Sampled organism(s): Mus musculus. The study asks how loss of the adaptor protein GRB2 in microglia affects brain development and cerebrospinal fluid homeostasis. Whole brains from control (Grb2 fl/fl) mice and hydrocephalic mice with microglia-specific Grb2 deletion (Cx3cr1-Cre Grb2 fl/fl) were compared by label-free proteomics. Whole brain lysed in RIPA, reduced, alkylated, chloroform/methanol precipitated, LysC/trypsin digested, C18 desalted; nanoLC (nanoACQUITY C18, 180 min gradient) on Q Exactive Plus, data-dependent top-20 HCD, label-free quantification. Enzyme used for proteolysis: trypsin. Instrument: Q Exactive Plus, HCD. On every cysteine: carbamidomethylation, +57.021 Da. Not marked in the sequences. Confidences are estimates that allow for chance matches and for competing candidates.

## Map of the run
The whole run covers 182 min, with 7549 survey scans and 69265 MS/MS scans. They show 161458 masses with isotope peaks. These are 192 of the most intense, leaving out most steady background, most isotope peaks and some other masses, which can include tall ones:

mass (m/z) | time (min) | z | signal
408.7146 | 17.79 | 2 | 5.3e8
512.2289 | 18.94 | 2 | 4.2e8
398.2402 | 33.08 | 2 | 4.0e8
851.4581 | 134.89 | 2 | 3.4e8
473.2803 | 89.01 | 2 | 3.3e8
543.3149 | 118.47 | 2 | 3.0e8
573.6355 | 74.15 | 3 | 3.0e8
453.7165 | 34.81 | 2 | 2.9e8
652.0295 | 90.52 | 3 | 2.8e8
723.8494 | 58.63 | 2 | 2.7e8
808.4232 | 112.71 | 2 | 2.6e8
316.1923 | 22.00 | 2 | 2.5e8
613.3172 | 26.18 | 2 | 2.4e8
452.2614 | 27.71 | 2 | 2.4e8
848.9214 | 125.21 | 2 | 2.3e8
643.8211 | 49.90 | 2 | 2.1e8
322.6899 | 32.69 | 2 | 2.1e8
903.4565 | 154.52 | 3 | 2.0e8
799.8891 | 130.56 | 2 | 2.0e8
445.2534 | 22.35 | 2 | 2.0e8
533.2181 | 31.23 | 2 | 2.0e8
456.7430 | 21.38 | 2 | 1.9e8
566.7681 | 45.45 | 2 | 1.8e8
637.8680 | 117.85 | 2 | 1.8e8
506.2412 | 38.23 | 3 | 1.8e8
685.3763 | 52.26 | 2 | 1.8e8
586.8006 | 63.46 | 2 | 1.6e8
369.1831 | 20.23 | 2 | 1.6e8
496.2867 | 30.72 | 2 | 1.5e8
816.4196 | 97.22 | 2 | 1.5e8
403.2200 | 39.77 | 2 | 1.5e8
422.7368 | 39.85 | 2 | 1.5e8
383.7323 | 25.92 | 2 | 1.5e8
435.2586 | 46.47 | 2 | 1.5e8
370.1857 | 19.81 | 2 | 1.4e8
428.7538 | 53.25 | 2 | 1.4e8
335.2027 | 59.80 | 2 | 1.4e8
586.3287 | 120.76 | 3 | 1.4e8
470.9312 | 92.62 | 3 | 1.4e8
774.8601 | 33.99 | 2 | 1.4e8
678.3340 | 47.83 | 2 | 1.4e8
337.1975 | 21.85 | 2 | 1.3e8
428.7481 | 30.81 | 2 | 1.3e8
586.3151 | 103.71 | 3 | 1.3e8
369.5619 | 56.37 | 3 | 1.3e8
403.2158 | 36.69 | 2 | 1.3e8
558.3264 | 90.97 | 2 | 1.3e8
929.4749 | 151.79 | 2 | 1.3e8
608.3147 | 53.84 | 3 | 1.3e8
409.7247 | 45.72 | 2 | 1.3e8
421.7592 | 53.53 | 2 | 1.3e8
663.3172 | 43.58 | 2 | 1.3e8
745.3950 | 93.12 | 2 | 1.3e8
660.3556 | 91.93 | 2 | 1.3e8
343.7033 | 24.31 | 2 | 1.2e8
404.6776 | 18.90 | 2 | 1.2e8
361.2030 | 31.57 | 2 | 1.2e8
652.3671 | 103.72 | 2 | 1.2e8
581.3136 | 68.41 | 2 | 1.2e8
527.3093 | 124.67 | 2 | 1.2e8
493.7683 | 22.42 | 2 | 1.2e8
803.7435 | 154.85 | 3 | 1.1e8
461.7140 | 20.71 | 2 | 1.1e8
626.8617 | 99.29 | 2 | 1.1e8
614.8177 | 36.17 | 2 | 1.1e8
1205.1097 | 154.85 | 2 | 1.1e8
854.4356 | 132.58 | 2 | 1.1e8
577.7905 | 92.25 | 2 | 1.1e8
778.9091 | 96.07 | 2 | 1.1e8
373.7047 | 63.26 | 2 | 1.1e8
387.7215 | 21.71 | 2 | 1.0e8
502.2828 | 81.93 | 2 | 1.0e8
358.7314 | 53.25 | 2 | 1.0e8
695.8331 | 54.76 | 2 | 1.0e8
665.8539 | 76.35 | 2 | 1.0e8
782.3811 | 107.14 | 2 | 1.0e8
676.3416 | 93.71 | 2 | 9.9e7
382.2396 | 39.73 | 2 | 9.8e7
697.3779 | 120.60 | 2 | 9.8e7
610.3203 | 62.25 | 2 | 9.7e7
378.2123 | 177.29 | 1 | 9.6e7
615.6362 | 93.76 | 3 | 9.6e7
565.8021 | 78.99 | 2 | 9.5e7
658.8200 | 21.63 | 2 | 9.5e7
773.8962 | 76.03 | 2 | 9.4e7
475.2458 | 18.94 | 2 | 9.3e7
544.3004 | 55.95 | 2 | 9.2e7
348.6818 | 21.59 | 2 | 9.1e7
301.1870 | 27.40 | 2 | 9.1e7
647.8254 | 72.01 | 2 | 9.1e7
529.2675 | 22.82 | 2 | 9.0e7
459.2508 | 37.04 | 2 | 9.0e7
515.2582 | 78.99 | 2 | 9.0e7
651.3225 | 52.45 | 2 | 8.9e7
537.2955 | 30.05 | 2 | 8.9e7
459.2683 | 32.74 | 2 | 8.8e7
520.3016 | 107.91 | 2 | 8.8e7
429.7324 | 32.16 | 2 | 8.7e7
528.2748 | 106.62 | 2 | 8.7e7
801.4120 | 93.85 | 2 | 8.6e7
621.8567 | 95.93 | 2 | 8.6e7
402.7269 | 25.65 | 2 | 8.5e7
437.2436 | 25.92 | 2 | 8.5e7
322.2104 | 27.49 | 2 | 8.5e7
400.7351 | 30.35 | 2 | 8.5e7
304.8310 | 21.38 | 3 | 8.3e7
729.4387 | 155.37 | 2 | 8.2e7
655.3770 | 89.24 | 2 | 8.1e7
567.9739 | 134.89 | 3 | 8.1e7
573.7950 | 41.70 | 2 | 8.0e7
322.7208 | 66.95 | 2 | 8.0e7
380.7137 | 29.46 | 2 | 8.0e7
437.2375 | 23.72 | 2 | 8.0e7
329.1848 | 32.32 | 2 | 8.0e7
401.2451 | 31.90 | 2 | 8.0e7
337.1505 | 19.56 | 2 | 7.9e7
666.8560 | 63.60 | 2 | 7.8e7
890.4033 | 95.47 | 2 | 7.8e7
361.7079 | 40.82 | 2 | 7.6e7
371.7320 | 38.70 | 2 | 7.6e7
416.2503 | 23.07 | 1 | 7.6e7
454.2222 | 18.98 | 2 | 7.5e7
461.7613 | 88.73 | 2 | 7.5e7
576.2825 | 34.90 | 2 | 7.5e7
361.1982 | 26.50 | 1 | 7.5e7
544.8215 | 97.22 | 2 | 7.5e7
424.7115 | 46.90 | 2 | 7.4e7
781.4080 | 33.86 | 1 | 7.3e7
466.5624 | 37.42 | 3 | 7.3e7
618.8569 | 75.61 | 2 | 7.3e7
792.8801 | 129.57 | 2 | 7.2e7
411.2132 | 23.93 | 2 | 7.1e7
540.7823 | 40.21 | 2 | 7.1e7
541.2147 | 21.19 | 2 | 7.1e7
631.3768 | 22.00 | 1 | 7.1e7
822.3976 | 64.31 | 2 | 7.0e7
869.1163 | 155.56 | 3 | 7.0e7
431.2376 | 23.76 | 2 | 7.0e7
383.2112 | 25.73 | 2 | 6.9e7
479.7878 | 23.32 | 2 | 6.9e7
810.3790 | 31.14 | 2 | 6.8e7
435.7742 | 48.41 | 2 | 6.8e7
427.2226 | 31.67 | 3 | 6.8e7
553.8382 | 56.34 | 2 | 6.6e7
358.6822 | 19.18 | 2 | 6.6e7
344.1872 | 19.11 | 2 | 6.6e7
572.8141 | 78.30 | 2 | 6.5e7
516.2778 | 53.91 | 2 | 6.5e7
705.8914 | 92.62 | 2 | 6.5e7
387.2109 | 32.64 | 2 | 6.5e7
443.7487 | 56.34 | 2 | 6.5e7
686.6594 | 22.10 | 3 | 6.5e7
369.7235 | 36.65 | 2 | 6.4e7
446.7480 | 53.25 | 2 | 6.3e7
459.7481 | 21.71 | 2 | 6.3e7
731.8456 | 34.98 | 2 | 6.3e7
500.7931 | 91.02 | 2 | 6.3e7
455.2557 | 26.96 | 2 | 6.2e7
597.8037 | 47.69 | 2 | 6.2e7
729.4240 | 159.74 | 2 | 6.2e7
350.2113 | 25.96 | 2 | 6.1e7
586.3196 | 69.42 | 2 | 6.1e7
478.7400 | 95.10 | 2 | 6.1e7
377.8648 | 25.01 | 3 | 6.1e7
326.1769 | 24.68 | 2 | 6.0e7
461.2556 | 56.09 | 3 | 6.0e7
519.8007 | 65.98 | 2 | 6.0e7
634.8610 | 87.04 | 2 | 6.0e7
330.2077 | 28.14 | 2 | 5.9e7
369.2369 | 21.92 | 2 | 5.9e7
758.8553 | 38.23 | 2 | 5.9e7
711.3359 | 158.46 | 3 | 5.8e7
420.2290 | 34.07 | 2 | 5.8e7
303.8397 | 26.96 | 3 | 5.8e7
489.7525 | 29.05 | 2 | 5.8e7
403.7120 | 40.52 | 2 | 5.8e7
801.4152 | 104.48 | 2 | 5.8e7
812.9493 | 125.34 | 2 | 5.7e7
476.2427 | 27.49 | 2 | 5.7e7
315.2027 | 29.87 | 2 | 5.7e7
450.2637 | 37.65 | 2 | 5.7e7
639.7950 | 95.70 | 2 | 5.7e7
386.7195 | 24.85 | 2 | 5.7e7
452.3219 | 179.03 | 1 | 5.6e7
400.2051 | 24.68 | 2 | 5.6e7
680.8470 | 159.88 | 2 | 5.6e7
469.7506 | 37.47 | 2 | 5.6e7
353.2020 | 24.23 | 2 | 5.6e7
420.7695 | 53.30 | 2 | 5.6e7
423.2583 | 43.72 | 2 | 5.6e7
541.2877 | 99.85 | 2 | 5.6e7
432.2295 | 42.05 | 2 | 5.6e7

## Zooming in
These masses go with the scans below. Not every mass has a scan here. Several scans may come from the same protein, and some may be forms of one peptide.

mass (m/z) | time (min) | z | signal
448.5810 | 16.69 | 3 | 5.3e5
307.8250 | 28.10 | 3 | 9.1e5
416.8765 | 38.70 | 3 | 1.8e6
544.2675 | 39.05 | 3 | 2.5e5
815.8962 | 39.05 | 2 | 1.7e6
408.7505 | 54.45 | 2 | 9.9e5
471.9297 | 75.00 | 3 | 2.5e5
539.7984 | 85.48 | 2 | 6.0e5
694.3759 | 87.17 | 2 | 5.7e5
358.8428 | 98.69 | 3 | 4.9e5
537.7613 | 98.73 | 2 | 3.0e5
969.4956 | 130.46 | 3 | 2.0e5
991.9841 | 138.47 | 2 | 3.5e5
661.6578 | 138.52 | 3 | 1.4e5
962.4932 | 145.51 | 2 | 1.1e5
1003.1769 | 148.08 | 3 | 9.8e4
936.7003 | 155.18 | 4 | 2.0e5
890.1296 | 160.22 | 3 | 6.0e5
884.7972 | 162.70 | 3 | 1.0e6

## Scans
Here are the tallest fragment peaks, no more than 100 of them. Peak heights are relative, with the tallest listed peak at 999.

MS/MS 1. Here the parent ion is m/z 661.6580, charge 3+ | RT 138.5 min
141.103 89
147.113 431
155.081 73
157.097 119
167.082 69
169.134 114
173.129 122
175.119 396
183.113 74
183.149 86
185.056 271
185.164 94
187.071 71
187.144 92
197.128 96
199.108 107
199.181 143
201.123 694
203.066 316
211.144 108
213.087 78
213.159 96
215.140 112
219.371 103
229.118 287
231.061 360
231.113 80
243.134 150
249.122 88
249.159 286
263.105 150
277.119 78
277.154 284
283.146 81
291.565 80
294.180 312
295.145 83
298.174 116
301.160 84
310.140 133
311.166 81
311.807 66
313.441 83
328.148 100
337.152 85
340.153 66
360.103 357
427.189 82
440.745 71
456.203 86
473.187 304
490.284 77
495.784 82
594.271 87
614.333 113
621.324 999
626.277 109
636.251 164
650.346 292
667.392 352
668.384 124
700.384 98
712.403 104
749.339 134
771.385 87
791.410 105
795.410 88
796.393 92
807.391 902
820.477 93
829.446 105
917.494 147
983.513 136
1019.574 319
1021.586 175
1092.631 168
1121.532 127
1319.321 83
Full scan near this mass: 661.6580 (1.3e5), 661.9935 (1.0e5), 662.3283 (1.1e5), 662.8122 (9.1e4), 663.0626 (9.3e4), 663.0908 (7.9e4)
Assignments: 147.113 -> y1 +K, 294.180 -> y2 +F, 621.324 -> y5 +PTE, 311.166 -> y5 2+, 807.391 -> y7 +GE, 231.061 -> b2 +DD, 360.103 -> b3 +E, 473.187 -> b4 +L, 636.251 -> b5 +Y, 749.339 -> b6 +I, 277.154 -> y2-NH3, 203.066 -> a2, 310.140 -> int. EPT-H2O, 328.148 -> int. EPT
First choice: DDELYILTNVGEPTEFK
Chance of being right: 0.99
Source protein: Prolyl endopeptidase-like (Prepl, Q8C167)

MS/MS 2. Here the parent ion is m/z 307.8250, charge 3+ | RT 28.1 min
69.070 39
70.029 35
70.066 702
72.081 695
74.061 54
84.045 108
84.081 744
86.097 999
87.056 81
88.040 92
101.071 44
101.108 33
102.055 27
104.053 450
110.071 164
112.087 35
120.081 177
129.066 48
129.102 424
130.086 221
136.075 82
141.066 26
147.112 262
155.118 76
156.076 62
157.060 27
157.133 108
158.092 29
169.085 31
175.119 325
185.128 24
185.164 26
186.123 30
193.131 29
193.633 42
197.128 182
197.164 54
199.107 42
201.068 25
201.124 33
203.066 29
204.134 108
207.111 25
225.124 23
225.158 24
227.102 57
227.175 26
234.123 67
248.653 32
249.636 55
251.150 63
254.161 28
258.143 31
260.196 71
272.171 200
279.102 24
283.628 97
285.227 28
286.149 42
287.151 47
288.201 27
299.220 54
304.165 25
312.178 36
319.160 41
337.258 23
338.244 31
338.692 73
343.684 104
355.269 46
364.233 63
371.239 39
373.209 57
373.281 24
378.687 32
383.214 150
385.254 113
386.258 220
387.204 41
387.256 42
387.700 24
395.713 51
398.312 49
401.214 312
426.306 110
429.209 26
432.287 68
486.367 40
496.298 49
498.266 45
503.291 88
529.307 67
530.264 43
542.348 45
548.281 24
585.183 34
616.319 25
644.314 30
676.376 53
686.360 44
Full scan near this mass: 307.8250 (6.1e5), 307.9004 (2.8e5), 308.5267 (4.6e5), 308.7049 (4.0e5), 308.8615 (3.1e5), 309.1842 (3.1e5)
Assignments: 147.112 -> y1 +K, 74.061 -> y1 2+, 373.209 -> y3 +PE, 529.307 -> y4 +R, 676.376 -> y5 +F, 338.692 -> y5 2+, 395.713 -> y6 2+ +N, 129.102 -> y1-H2O, 130.086 -> y1-NH3, 258.143 -> y2-H2O, 387.204 -> y6-NH3 2+, 70.066 -> imm. P, 84.045 -> imm. E-H2O, 84.081 -> imm. K-NH3, 87.056 -> imm. N, 101.108 -> imm. K, 102.055 -> imm. E, 104.053 -> imm. M, 112.087 -> imm. R-NH3, 120.081 -> imm. F
First choice: MNFRPEK
Chance of being right: 0.99
Source protein: Prolyl endopeptidase-like (Prepl, Q8C167)

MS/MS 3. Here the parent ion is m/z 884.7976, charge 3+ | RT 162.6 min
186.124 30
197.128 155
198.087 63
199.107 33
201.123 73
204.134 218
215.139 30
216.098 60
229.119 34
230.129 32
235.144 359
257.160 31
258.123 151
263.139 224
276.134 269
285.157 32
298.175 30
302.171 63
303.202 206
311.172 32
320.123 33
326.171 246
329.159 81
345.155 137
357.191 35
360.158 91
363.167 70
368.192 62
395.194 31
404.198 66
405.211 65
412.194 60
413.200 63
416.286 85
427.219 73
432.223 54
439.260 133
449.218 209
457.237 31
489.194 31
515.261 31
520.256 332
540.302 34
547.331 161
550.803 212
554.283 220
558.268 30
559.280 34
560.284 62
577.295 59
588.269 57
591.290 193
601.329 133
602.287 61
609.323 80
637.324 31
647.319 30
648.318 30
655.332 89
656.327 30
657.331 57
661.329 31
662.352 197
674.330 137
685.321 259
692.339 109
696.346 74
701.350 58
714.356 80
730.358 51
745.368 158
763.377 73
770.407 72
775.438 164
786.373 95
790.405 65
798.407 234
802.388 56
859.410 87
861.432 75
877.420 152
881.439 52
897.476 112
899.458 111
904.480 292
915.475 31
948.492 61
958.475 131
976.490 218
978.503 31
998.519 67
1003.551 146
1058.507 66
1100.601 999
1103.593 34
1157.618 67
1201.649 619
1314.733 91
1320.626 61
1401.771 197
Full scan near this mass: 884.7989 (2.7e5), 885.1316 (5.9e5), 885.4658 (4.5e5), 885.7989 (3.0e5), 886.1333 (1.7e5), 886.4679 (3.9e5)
Assignments: 204.134 -> y2 +GK, 303.202 -> y3 +V, 416.286 -> y4 +I, 547.331 -> y5 +M, 662.352 -> y6 +D, 775.438 -> y7 +I, 904.480 -> y8 +E, 1003.551 -> y9 +V, 1100.601 -> y10 +P, 550.803 -> y10 2+, 1201.649 -> y11 +T, 601.329 -> y11 2+, 1314.733 -> y12 +I, 1401.771 -> y13 +S, 263.139 -> b2 +YV, 449.218 -> b3 +W, 520.256 -> b4 +A, 591.290 -> b5 +A, 692.339 -> b6 +T, 763.377 -> b7 +A, 877.420 -> b9 +GG, 976.490 -> b10 +V, 186.124 -> y2-H2O, 674.330 -> b6-H2O, 745.368 -> b7-H2O, 802.388 -> b8-H2O, 859.410 -> b9-H2O, 958.475 -> b10-H2O, 1320.626 -> b13-H2O, 235.144 -> a2, 948.492 -> a10, 197.128 -> int. PV, 198.087 -> int. QS-H2O, 199.107 -> int. TP, 201.123 -> int. SI, 215.139 -> int. IT, 216.098 -> int. QS, 229.119 -> int. VE, 230.129 -> int. WA-CO, 258.123 -> int. WA, 276.134 -> int. FQ, 285.157 -> int. AGGV, 298.175 -> int. TPV, 302.171 -> int. SIT, 326.171 -> int. PVE, 329.159 -> int. WAA, 345.155 -> int. FQS-H2O, 357.191 -> int. VWA, 360.158 -> int. IDM, 363.167 -> int. FQS, 427.219 -> int. TPVE, 432.223 -> int. GVFQ, 554.283 -> int. PVEID, 685.321 -> int. PVEIDM
First choice: YVWAATAGGVFQSITPVEIDMIVGK
Chance of being right: 0.99
Source protein: Profilin-2 (Pfn2, Q9JJV2)

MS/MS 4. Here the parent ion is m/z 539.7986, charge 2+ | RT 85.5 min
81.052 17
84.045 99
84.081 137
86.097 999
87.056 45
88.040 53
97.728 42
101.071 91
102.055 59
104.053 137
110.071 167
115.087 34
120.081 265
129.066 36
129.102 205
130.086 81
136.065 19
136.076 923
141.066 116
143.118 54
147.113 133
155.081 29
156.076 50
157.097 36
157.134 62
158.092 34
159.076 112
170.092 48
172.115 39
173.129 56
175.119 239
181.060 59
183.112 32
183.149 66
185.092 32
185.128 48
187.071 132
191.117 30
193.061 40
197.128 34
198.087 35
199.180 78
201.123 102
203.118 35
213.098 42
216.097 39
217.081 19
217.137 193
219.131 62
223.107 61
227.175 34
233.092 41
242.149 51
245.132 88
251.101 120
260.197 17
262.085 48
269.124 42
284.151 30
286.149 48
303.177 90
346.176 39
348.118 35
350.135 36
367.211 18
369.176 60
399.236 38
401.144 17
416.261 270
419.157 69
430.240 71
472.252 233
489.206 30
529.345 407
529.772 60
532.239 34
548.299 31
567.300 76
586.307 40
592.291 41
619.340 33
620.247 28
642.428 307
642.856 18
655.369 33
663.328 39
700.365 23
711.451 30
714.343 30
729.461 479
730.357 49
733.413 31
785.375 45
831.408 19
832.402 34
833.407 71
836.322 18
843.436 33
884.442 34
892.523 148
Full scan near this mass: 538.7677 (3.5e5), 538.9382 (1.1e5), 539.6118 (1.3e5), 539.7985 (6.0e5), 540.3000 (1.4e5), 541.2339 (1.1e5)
Assignments: 175.119 -> y1 +R, 303.177 -> y2 +Q, 416.261 -> y3 +L, 529.345 -> y4 +I, 642.428 -> y5 +L, 729.461 -> y6 +S, 892.523 -> y7 +Y, 187.071 -> b2 +AD, 350.135 -> b3 +Y, 663.328 -> b6 +SLI, 158.092 -> y1-NH3, 286.149 -> y2-NH3, 399.236 -> y3-NH3, 711.451 -> y6-H2O, 419.157 -> b4-H2O, 532.239 -> b5-H2O, 159.076 -> a2, 173.129 -> int. SL-CO, 183.112 -> int. SL-H2O, 199.180 -> int. LI-CO, 201.123 -> int. SL, 223.107 -> int. YS-CO, 227.175 -> int. LI, 233.092 -> int. YS-H2O, 242.149 -> int. LQ, 251.101 -> int. YS, 84.045 -> imm. Q-NH3, 86.097 -> imm. L/I, 88.040 -> imm. D, 101.071 -> imm. Q, 136.076 -> imm. Y
First choice: ADYSLILQR
Chance of being right: 0.99
Source protein: Formin-binding protein 1 (Fnbp1, Q80TY0)

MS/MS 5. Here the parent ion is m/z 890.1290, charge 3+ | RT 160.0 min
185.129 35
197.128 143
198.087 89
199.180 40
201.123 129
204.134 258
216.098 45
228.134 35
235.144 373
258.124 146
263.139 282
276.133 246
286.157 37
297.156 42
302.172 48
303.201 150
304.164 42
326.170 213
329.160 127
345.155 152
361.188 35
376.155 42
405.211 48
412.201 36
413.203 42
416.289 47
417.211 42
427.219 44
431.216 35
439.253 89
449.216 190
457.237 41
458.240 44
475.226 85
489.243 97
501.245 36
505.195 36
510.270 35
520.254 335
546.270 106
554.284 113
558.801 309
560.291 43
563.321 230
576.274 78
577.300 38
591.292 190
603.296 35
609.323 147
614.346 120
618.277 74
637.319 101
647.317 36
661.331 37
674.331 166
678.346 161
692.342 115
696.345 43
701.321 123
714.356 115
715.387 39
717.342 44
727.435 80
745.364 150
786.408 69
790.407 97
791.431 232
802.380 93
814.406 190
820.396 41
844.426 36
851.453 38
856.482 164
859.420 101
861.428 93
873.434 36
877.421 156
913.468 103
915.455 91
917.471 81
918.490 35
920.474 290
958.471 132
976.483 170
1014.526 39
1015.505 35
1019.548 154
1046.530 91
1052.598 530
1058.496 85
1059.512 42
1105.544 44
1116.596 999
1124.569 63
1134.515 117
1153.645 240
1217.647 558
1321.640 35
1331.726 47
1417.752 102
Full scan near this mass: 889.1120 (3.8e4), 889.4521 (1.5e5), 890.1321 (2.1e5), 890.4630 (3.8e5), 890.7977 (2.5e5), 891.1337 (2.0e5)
Relative to scan 3, this peptide measures about 15.99 Da heavier. Shared peaks include scan 3's b4, b5, b6, b9, b10, y2, y3 and y4. Shifted by that mass: that scan's y5 to 563.321, y6 to 678.346, y7 to 791.431, y8 to 920.474, y9 to 1019.548.
Assignments: 204.134 -> y2 +GK, 303.201 -> y3 +V, 416.289 -> y4 +I, 563.321 -> y5 +M[+15.9949], 678.346 -> y6 +D, 791.431 -> y7 +I, 920.474 -> y8 +E, 1019.548 -> y9 +V, 510.270 -> y9 2+, 1116.596 -> y10 +P, 558.801 -> y10 2+, 1217.647 -> y11 +T, 609.323 -> y11 2+, 1417.752 -> y13 +SI, 263.139 -> b2 +YV, 449.216 -> b3 +W, 520.254 -> b4 +A, 591.292 -> b5 +A, 692.342 -> b6 +T, 820.396 -> b8 +AG, 877.421 -> b9 +G, 976.483 -> b10 +V, 614.346 -> y6-CH4SO, 661.331 -> y6-NH3, 727.435 -> y7-CH4SO, 1052.598 -> y10-CH4SO, 1153.645 -> y11-CH4SO, 674.331 -> b6-H2O, 745.364 -> b7-H2O, 802.380 -> b8-H2O, 859.420 -> b9-H2O, 958.471 -> b10-H2O, 1105.544 -> b11-H2O, 235.144 -> a2, 197.128 -> int. PV, 198.087 -> int. QS-H2O, 201.123 -> int. SI, 216.098 -> int. QS, 258.124 -> int. WA, 276.133 -> int. FQ, 286.157 -> int. VW, 302.172 -> int. SIT, 304.164 -> int. GVF, 326.170 -> int. PVE, 329.160 -> int. WAA, 361.188 -> int. GGVF, 376.155 -> int. IDM[+15.9949], 427.219 -> int. TPVE, 439.253 -> int. PVEI, 505.195 -> int. EIDM[+15.9949], 554.284 -> int. PVEID
First choice: YVWAATAGGVFQSITPVEIDM[+15.9949]IVGK
Chance of being right: 0.99
Source protein: Profilin-2 (Pfn2, Q9JJV2)

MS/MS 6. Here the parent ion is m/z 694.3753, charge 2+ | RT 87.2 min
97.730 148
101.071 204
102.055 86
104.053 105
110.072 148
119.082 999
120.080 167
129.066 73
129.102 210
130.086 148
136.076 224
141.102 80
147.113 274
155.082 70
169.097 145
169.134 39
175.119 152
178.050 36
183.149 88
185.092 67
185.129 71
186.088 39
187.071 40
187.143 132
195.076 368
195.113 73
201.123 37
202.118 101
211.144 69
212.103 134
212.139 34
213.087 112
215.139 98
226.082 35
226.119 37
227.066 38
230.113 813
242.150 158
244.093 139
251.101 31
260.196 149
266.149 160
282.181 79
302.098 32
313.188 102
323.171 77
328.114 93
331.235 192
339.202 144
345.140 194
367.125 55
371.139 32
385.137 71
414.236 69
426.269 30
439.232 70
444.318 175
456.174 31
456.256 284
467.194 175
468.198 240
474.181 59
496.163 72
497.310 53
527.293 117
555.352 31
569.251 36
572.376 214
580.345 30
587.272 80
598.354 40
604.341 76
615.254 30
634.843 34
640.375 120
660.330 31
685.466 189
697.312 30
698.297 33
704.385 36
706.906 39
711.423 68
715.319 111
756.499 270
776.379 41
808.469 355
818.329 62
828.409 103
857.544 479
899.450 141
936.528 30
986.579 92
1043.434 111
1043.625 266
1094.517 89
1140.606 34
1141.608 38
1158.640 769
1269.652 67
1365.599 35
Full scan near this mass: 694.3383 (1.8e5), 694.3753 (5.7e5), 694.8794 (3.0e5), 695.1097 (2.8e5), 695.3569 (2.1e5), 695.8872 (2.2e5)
Assignments: 147.113 -> y1 +K, 260.196 -> y2 +I, 331.235 -> y3 +A, 444.318 -> y4 +L, 572.376 -> y5 +Q, 685.466 -> y6 +L, 756.499 -> y7 +A, 857.544 -> y8 +T, 986.579 -> y9 +E, 1158.640 -> y11 +DG, 230.113 -> b2 +TQ, 345.140 -> b3 +D, 129.102 -> y1-H2O, 130.086 -> y1-NH3, 555.352 -> y5-NH3, 1141.608 -> y11-NH3, 634.843 -> y12-H2O 2+, 212.103 -> b2-H2O, 213.087 -> b2-NH3, 328.114 -> b3-NH3, 385.137 -> b4-NH3, 202.118 -> a2, 302.098 -> int. DGE, 313.188 -> int. ALQ, 414.236 -> int. TALQ, 426.269 -> int. ALQL, 101.071 -> imm. Q, 102.055 -> imm. E
First choice: TQDGETALQLAIK
Chance of being right: 0.99
Source protein: Rabankyrin-5 (Ankfy1, Q810B6)

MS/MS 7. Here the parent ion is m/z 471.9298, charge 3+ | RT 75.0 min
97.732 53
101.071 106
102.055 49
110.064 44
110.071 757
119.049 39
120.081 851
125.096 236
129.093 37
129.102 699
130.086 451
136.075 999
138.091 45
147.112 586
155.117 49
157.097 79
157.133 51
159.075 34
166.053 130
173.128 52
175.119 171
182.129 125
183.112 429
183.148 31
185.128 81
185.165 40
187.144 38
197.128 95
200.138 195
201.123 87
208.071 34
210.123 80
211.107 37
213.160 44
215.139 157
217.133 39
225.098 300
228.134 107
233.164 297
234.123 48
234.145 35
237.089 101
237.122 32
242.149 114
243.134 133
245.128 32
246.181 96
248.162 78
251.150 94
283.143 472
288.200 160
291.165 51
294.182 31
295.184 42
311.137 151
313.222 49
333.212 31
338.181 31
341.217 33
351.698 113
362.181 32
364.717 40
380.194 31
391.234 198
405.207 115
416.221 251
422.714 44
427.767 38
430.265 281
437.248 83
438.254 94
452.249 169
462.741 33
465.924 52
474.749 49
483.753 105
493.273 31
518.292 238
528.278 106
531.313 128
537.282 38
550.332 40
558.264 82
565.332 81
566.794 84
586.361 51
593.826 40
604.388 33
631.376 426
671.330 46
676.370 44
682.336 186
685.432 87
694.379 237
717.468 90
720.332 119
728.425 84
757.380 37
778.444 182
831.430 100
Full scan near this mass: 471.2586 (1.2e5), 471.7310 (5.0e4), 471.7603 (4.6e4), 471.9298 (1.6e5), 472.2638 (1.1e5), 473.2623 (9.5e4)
Assignments: 147.112 -> y1 +K, 246.181 -> y2 +V, 333.212 -> y3 +S, 430.265 -> y4 +P, 531.313 -> y5 +T, 694.379 -> y6 +Y, 831.430 -> y7 +H, 416.221 -> y7 2+, 537.282 -> y9 2+ +EI, 593.826 -> y10 2+ +L, 228.134 -> b2 +QV, 341.217 -> b3 +L, 129.102 -> y1-H2O, 130.086 -> y1-NH3, 676.370 -> y6-H2O, 528.278 -> y9-H2O 2+, 210.123 -> b2-H2O, 211.107 -> b2-NH3, 452.249 -> b4-H2O, 565.332 -> b5-H2O, 351.698 -> b6-H2O 2+, 483.753 -> b8-H2O 2+, 101.071 -> a1, 200.138 -> a2, 313.222 -> a3, 465.924 -> parent-H2O 3+, 362.181 -> int. EIH-H2O, 380.194 -> int. EIH, 493.273 -> int. LEIH, 102.055 -> imm. E, 110.071 -> imm. H, 136.075 -> imm. Y
First choice: QVLEIHYTPSVK
Chance of being right: 0.99
Source protein: Cell adhesion molecule 2 (Cadm2, Q8BLQ9)

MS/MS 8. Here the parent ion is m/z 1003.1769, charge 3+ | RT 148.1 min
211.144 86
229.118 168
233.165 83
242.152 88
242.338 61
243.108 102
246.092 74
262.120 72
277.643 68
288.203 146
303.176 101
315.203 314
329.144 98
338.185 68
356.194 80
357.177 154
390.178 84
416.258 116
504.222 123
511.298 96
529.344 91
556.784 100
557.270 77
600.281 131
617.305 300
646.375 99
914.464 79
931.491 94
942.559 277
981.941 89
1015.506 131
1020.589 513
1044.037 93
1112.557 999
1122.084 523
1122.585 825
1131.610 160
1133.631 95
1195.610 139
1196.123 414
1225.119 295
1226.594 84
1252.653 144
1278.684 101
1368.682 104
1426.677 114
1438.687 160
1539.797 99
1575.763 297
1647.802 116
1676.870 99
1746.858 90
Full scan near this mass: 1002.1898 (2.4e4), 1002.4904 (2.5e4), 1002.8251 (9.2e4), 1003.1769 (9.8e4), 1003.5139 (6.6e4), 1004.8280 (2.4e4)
Assignments: no ion series assigned
First choice: unassigned

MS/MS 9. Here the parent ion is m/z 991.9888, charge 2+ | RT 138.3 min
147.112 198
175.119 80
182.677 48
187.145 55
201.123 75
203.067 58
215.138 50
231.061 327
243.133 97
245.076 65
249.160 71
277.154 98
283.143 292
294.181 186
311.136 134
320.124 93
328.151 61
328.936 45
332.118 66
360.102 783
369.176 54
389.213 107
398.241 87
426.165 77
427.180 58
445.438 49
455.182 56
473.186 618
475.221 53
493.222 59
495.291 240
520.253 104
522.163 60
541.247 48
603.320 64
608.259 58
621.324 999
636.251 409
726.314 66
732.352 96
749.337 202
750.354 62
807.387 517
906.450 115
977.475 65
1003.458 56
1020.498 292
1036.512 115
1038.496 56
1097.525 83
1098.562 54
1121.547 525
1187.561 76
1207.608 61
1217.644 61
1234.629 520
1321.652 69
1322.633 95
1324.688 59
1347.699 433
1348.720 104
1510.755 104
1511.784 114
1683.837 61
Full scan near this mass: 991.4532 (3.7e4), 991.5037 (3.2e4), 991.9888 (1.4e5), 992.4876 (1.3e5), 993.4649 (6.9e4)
Same neutral mass as scan 1, in a different charge state and at about the same time. Shared peaks include scan 1's b3, b4, b5, b6, y1, y2, y5 and y7.
Assignments: 147.112 -> y1 +K, 294.181 -> y2 +F, 621.324 -> y5 +PTE, 807.387 -> y7 +GE, 906.450 -> y8 +V, 1020.498 -> y9 +N, 1121.547 -> y10 +T, 1234.629 -> y11 +L, 1347.699 -> y12 +I, 1510.755 -> y13 +Y, 231.061 -> b2 +DD, 360.102 -> b3 +E, 473.186 -> b4 +L, 636.251 -> b5 +Y, 749.337 -> b6 +I, 277.154 -> y2-NH3, 603.320 -> y5-H2O, 732.352 -> y6-H2O, 1003.458 -> y9-NH3, 455.182 -> b4-H2O, 203.067 -> a2, 608.259 -> a5, 187.145 -> int. LT-CO, 215.138 -> int. LT, 243.133 -> int. EL, 245.076 -> int. DE, 328.151 -> int. EPT, 475.221 -> int. PTEF
First choice: DDELYILTNVGEPTEFK
Chance of being right: 0.90
Source protein: Prolyl endopeptidase-like (Prepl, Q8C167)

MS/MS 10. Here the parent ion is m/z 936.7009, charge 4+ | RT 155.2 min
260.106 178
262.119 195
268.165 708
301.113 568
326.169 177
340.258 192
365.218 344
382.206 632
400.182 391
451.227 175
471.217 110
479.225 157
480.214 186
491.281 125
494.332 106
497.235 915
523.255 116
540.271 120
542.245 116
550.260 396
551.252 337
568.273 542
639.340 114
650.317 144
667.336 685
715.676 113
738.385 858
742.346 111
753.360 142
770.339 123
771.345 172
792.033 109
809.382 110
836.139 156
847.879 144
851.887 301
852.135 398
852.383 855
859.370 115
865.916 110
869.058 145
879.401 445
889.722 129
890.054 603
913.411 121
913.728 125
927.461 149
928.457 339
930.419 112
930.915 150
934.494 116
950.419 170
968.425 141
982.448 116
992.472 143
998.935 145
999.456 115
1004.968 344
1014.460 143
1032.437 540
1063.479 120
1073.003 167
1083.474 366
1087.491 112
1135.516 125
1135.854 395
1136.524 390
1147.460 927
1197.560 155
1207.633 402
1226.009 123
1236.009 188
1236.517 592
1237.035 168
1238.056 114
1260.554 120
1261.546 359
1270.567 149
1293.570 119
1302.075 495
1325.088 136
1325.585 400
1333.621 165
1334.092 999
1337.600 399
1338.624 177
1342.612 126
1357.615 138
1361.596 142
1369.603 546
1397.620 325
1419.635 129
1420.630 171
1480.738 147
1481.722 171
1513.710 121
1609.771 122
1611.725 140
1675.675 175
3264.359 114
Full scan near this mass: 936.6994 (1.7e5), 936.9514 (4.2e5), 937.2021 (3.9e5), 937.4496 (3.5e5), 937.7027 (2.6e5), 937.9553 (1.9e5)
Assignments: 365.218 -> y3 +FAK, 770.339 -> y6 +M[+15.9949]EE, 1032.437 -> y8 +FD, 1147.460 -> y9 +D, 1260.554 -> y10 +I, 1397.620 -> y11 +H, 1675.675 -> y13 +YD, 930.419 -> y15 2+ +AL, 998.935 -> y16 2+ +H, 1063.479 -> y17 2+ +E, 1236.009 -> y20 2+ +TDE, 1334.092 -> y22 2+ +PV, 889.722 -> y22 3+, 1369.603 -> y23 2+ +A, 913.411 -> y23 3+, 1135.516 -> y30 3+, 851.887 -> y30 4+, 340.258 -> b3 +ILI, 494.332 -> b5 +PG, 1325.088 -> y22-H2O 2+, 1325.585 -> y22-NH3 2+, 1337.600 -> y23-CH4SO 2+, 268.165 -> int. IPG, 301.113 -> int. NDA, 382.206 -> int. PGIN, 400.182 -> int. GIND, 497.235 -> int. PGIND, 542.245 -> int. PVTDE, 568.273 -> int. PGINDA, 852.135 -> y30 4+ isotope, 852.383 -> y30 4+ 2nd isotope, 930.915 -> y15 2+ isotope, 1135.854 -> y30 3+ isotope
First choice: ILIPGINDAVAPVTDEEHALYDHIDFDM[+15.9949]EEFAK
Chance of being right: 0.90
Source protein: Cytosolic non-specific dipeptidase (Cndp2, Q9D1A2)

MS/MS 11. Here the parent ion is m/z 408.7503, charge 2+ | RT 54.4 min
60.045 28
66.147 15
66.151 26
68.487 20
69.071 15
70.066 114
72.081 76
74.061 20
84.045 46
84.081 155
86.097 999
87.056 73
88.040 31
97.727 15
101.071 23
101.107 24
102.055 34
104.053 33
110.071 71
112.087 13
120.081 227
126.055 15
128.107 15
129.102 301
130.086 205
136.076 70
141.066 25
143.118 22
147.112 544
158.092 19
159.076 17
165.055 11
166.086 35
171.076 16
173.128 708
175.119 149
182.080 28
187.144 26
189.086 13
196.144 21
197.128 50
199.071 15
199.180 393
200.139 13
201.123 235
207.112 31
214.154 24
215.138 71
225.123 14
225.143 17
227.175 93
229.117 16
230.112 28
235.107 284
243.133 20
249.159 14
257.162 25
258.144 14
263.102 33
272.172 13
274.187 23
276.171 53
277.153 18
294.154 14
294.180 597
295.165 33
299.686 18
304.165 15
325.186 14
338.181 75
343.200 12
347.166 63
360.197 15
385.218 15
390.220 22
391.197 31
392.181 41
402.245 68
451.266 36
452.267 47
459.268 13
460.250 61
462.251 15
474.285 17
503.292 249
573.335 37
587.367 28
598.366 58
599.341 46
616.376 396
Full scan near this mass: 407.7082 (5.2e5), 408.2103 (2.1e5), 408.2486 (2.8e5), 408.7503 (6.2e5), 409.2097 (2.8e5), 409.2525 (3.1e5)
Assignments: 175.119 -> y1 +R, 274.187 -> y2 +V, 402.245 -> y3 +Q, 503.292 -> y4 +T, 616.376 -> y5 +L, 201.123 -> b2 +SL, 158.092 -> y1-NH3, 257.162 -> y2-NH3, 385.218 -> y3-NH3, 598.366 -> y5-H2O, 299.686 -> y5-H2O 2+, 60.045 -> a1, 173.128 -> a2, 72.081 -> imm. V, 74.061 -> imm. T, 84.045 -> imm. Q-NH3, 86.097 -> imm. L/I, 101.071 -> imm. Q, 112.087 -> imm. R-NH3
First choice: SLLTQVR
Chance of being right: 0.99
Source protein: 2-aminoethanethiol dioxygenase (Ado, Q6PDY2)

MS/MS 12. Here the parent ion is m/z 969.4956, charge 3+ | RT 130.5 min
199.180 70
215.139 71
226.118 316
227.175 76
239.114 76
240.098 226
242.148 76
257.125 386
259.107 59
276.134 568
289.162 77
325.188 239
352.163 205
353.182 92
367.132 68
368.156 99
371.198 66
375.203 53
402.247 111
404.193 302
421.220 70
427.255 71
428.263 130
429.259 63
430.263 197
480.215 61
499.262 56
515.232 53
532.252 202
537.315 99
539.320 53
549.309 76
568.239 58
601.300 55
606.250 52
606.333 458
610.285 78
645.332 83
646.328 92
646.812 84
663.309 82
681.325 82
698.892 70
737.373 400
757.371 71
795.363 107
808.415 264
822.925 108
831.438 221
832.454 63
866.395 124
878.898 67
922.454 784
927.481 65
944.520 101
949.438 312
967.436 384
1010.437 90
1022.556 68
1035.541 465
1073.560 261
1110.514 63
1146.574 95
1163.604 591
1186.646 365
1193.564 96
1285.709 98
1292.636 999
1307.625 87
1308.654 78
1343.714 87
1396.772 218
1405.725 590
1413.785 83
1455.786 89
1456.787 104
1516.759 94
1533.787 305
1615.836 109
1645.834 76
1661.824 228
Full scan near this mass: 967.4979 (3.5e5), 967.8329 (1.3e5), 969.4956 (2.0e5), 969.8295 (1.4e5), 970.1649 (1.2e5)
Assignments: 430.263 -> y4, 831.438 -> y7 +HYT, 944.520 -> y8 +I, 1073.560 -> y9 +E, 1186.646 -> y10 +L, 1285.709 -> y11 +V, 1413.785 -> y12 +Q, 1615.836 -> y14 +AM, 808.415 -> y14 2+, 352.163 -> b3 +VDH, 568.239 -> b5 +ES, 681.325 -> b6 +L, 795.363 -> b7 +N, 866.395 -> b8 +A, 967.436 -> b9 +T, 646.328 -> b12 2+ +PQV, 927.481 -> y8-NH3, 1396.772 -> y12-NH3, 663.309 -> b6-H2O, 949.438 -> b9-H2O, 325.188 -> int. PQV
First choice: VDHESLNATPQVAMQVLEIHYTPSVK
Chance of being right: 0.99
Source protein: Cell adhesion molecule 2 (Cadm2, Q8BLQ9)
Apparently also in the isolation window: FQQQLEQLNAMGFLNR, 2+, precursor 968.99. Ions: 276.134 -> b2, 289.162 -> y2, 402.247 -> y3, 404.193 -> b3, 532.252 -> b4, 606.333 -> y5, 645.332 -> b5, 737.373 -> y6, 922.454 -> y8, 1035.541 -> y9, 1163.604 -> y10, 1292.636 -> y11, 1405.725 -> y12, 1533.787 -> y13

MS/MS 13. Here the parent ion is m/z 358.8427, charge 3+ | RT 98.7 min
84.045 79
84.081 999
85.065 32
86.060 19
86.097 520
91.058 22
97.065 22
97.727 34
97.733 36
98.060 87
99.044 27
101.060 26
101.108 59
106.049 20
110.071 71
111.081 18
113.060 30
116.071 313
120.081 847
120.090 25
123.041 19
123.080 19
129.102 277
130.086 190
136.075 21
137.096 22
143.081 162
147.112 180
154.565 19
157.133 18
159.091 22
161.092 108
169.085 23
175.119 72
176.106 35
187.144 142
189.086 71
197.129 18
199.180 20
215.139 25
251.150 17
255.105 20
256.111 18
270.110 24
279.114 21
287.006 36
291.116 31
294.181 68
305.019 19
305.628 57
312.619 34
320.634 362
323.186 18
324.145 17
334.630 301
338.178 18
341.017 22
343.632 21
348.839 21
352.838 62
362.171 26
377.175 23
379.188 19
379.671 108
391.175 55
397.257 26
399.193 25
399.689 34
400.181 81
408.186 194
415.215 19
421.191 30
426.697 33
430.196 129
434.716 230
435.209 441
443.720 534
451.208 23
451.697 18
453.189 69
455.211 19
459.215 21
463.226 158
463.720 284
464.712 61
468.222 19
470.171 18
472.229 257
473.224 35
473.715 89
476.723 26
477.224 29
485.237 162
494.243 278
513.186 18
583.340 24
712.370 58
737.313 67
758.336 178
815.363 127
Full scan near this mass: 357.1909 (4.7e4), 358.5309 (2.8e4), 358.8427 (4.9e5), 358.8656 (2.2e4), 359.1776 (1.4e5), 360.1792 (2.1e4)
Assignments: 147.112 -> y1 +K, 758.336 -> y6, 379.671 -> y6 2+, 443.720 -> y7 2+ +K, 189.086 -> b2 +TS, 334.630 -> b6 2+, 129.102 -> y1-H2O, 130.086 -> y1-NH3, 434.716 -> y7-H2O 2+, 435.209 -> y7-NH3 2+, 161.092 -> a2, 352.838 -> parent-H2O 3+, 84.081 -> imm. K-NH3, 86.097 -> imm. L/I, 101.108 -> imm. K, 120.081 -> imm. F
First choice: TSKPDTFIK plus a calcium ion in place of two protons (+37.947 Da), site not determined
Chance of being right: 0.85
Source protein: Androglobin (Adgb, G3UZ78)

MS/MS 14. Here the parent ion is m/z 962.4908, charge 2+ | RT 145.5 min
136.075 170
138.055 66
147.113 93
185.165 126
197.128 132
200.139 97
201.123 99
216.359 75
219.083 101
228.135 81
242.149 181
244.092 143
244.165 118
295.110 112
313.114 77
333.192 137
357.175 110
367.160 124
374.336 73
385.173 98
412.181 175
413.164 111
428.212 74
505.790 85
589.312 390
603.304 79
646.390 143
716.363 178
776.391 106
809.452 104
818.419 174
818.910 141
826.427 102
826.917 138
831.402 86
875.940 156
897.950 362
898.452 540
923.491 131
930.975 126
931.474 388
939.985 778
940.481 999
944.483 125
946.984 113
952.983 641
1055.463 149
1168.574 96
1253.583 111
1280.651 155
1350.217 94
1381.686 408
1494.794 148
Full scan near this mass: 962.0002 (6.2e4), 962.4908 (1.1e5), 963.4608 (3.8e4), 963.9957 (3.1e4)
Assignments: 147.113 -> y1 +K, 333.192 -> y2 +W, 646.390 -> y5 +SLI, 809.452 -> y6 +Y, 923.491 -> y7 +N, 1280.651 -> y10 +DEI, 1381.686 -> y11 +T, 1494.794 -> y12 +I, 898.452 -> y15 2+ +DSV, 244.092 -> b2 +QD, 313.114 -> b3-H2O, 412.181 -> b4-H2O, 413.164 -> b4-NH3, 357.175 -> int. EIN, 136.075 -> imm. Y
First choice: QDSVITDEINYSLIWK
Chance of being right: 0.99
Source protein: Glutamate--cysteine ligase catalytic subunit (Gclc, P97494)

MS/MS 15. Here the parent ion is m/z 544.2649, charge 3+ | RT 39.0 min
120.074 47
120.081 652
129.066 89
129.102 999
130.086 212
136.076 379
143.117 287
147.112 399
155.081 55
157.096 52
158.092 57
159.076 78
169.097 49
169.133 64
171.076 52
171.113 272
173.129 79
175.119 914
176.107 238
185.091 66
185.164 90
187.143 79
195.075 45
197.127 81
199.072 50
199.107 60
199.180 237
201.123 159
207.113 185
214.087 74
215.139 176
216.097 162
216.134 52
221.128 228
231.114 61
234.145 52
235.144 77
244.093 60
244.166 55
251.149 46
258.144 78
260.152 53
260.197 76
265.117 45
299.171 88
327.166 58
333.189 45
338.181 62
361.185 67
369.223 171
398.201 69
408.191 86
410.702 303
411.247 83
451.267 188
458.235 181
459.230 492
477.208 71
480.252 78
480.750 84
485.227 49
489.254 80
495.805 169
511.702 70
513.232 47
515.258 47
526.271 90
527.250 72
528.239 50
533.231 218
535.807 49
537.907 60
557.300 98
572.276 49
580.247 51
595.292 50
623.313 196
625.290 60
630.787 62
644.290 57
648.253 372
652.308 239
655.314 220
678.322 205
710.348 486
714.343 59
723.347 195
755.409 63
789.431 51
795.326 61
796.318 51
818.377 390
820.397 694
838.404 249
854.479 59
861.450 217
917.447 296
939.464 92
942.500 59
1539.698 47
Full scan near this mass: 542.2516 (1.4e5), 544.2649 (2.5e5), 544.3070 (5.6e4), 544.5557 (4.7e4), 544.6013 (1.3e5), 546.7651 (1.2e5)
Assignments: 175.119 -> y1 +R, 595.292 -> y5, 652.308 -> y6 +G, 723.347 -> y7 +A, 820.397 -> y8 +P, 410.702 -> y8 2+, 917.447 -> y9 +P, 459.230 -> y9 2+, 216.097 -> b2 +NT, 572.276 -> b6, 714.343 -> b8 +AA, 158.092 -> y1-NH3, 199.072 -> b2-NH3, 625.290 -> b7-H2O, 327.166 -> int. PTGA, 398.201 -> int. PTGAA
First choice: NTTPTGAAPPAGMTSTR
Chance of being right: 0.99
Source protein: Microtubule-associated protein 4 (Map4, P27546)

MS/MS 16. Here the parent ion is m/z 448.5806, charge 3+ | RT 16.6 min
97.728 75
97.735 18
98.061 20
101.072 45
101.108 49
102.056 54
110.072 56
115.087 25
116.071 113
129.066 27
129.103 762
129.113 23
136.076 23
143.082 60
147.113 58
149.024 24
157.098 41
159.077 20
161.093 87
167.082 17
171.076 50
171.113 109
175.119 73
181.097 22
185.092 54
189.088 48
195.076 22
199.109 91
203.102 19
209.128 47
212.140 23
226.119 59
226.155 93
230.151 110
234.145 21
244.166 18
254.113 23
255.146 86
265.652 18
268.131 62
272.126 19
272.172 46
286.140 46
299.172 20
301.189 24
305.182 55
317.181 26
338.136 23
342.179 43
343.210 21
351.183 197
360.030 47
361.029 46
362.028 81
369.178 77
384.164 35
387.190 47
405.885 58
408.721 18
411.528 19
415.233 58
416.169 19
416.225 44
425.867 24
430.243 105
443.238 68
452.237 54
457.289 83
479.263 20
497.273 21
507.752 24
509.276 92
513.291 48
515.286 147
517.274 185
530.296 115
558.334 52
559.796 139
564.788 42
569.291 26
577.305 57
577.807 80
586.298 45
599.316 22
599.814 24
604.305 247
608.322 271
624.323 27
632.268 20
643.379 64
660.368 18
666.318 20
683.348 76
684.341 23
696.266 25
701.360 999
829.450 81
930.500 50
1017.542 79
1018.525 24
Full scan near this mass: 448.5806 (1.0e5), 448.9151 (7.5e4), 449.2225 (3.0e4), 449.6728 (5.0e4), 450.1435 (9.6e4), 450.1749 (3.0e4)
Assignments: 175.119 -> y1 +R, 272.172 -> y2 +P, 343.210 -> y3 +A, 430.243 -> y4 +S, 517.274 -> y5 +S, 604.305 -> y6 +S, 701.360 -> y7 +P, 351.183 -> y7 2+, 829.450 -> y8 +K, 415.233 -> y8 2+, 930.500 -> y9 +T, 1017.542 -> y10 +S, 509.276 -> y10 2+, 559.796 -> y11 2+ +T, 608.322 -> y12 2+ +P, 405.885 -> y12 3+, 226.155 -> b2 +KP, 515.286 -> b5 +TST, 643.379 -> b6 +K, 255.146 -> y2-NH3, 586.298 -> y6-H2O, 683.348 -> y7-H2O, 342.179 -> y7-H2O 2+, 599.316 -> y12-H2O 2+, 599.814 -> y12-NH3 2+, 209.128 -> b2-NH3, 199.109 -> b4-NH3 2+, 497.273 -> b5-H2O, 101.108 -> a1, 157.098 -> int. PS-CO, 159.077 -> int. SA, 161.093 -> int. TS-CO, 167.082 -> int. PS-H2O, 171.076 -> int. TS-H2O, 185.092 -> int. PS, 189.088 -> int. TS, 212.140 -> int. TK-H2O, 230.151 -> int. TK, 254.113 -> int. PSS-H2O, 268.131 -> int. PTS-H2O, 272.126 -> int. PSS, 286.140 -> int. PTS, 299.172 -> int. STK-H2O, 317.181 -> int. STK, 387.190 -> int. PTST, 129.113 -> imm. R
First choice: KPTSTKPSSSAPR
Chance of being right: 0.99
Source protein: Microtubule-associated protein 4 (Map4, P27546)

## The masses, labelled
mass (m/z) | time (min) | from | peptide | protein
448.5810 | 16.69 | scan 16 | KPTSTKPSSSAPR | Map4
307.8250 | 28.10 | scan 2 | MNFRPEK | Prepl
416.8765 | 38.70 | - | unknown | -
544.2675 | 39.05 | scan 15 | NTTPTGAAPPAGMTSTR | Map4
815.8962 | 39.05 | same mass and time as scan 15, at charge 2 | NTTPTGAAPPAGMTSTR | Map4
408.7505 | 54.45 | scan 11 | SLLTQVR | Ado
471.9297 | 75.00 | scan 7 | QVLEIHYTPSVK | Cadm2
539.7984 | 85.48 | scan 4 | ADYSLILQR | Fnbp1
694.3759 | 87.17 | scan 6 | TQDGETALQLAIK | Ankfy1
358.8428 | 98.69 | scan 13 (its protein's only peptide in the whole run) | TSKPDTFIK with a calcium ion in place of two protons (+37.947 Da); the site is not settled | Adgb (rests on one peptide)
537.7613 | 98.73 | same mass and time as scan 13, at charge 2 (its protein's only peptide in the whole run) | TSKPDTFIK + a calcium ion in place of two protons (+37.947 Da) (site open) | Adgb (rests on one peptide)
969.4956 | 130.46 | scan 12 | VDHESLNATPQVAMQVLEIHYTPSVK | Cadm2
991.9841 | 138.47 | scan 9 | DDELYILTNVGEPTEFK | Prepl
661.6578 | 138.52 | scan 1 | DDELYILTNVGEPTEFK | Prepl
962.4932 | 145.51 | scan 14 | QDSVITDEINYSLIWK | Gclc
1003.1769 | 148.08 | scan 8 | unknown | -
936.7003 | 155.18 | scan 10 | ILIPGINDAVAPVTDEEHALYDHIDFDM[+15.9949]EEFAK | Cndp2
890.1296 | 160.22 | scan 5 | YVWAATAGGVFQSITPVEIDM[+15.9949]IVGK | Pfn2
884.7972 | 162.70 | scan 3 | YVWAATAGGVFQSITPVEIDMIVGK | Pfn2

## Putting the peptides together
- Scans 1, 2 and 9: 2 peptides of Prolyl endopeptidase-like (Prepl, Q8C167). These scans cover residues 305-321 and 486-492 of its 725 residues.
- Scans 7 and 12: 2 peptides of Cell adhesion molecule 2 (Cadm2, Q8BLQ9). These scans cover residues 205-230 of its 435 residues.
- Scans 15 and 16: 2 peptides of Microtubule-associated protein 4 (Map4, P27546). These scans cover residues 845-861 and 880-892 of its 1125 residues.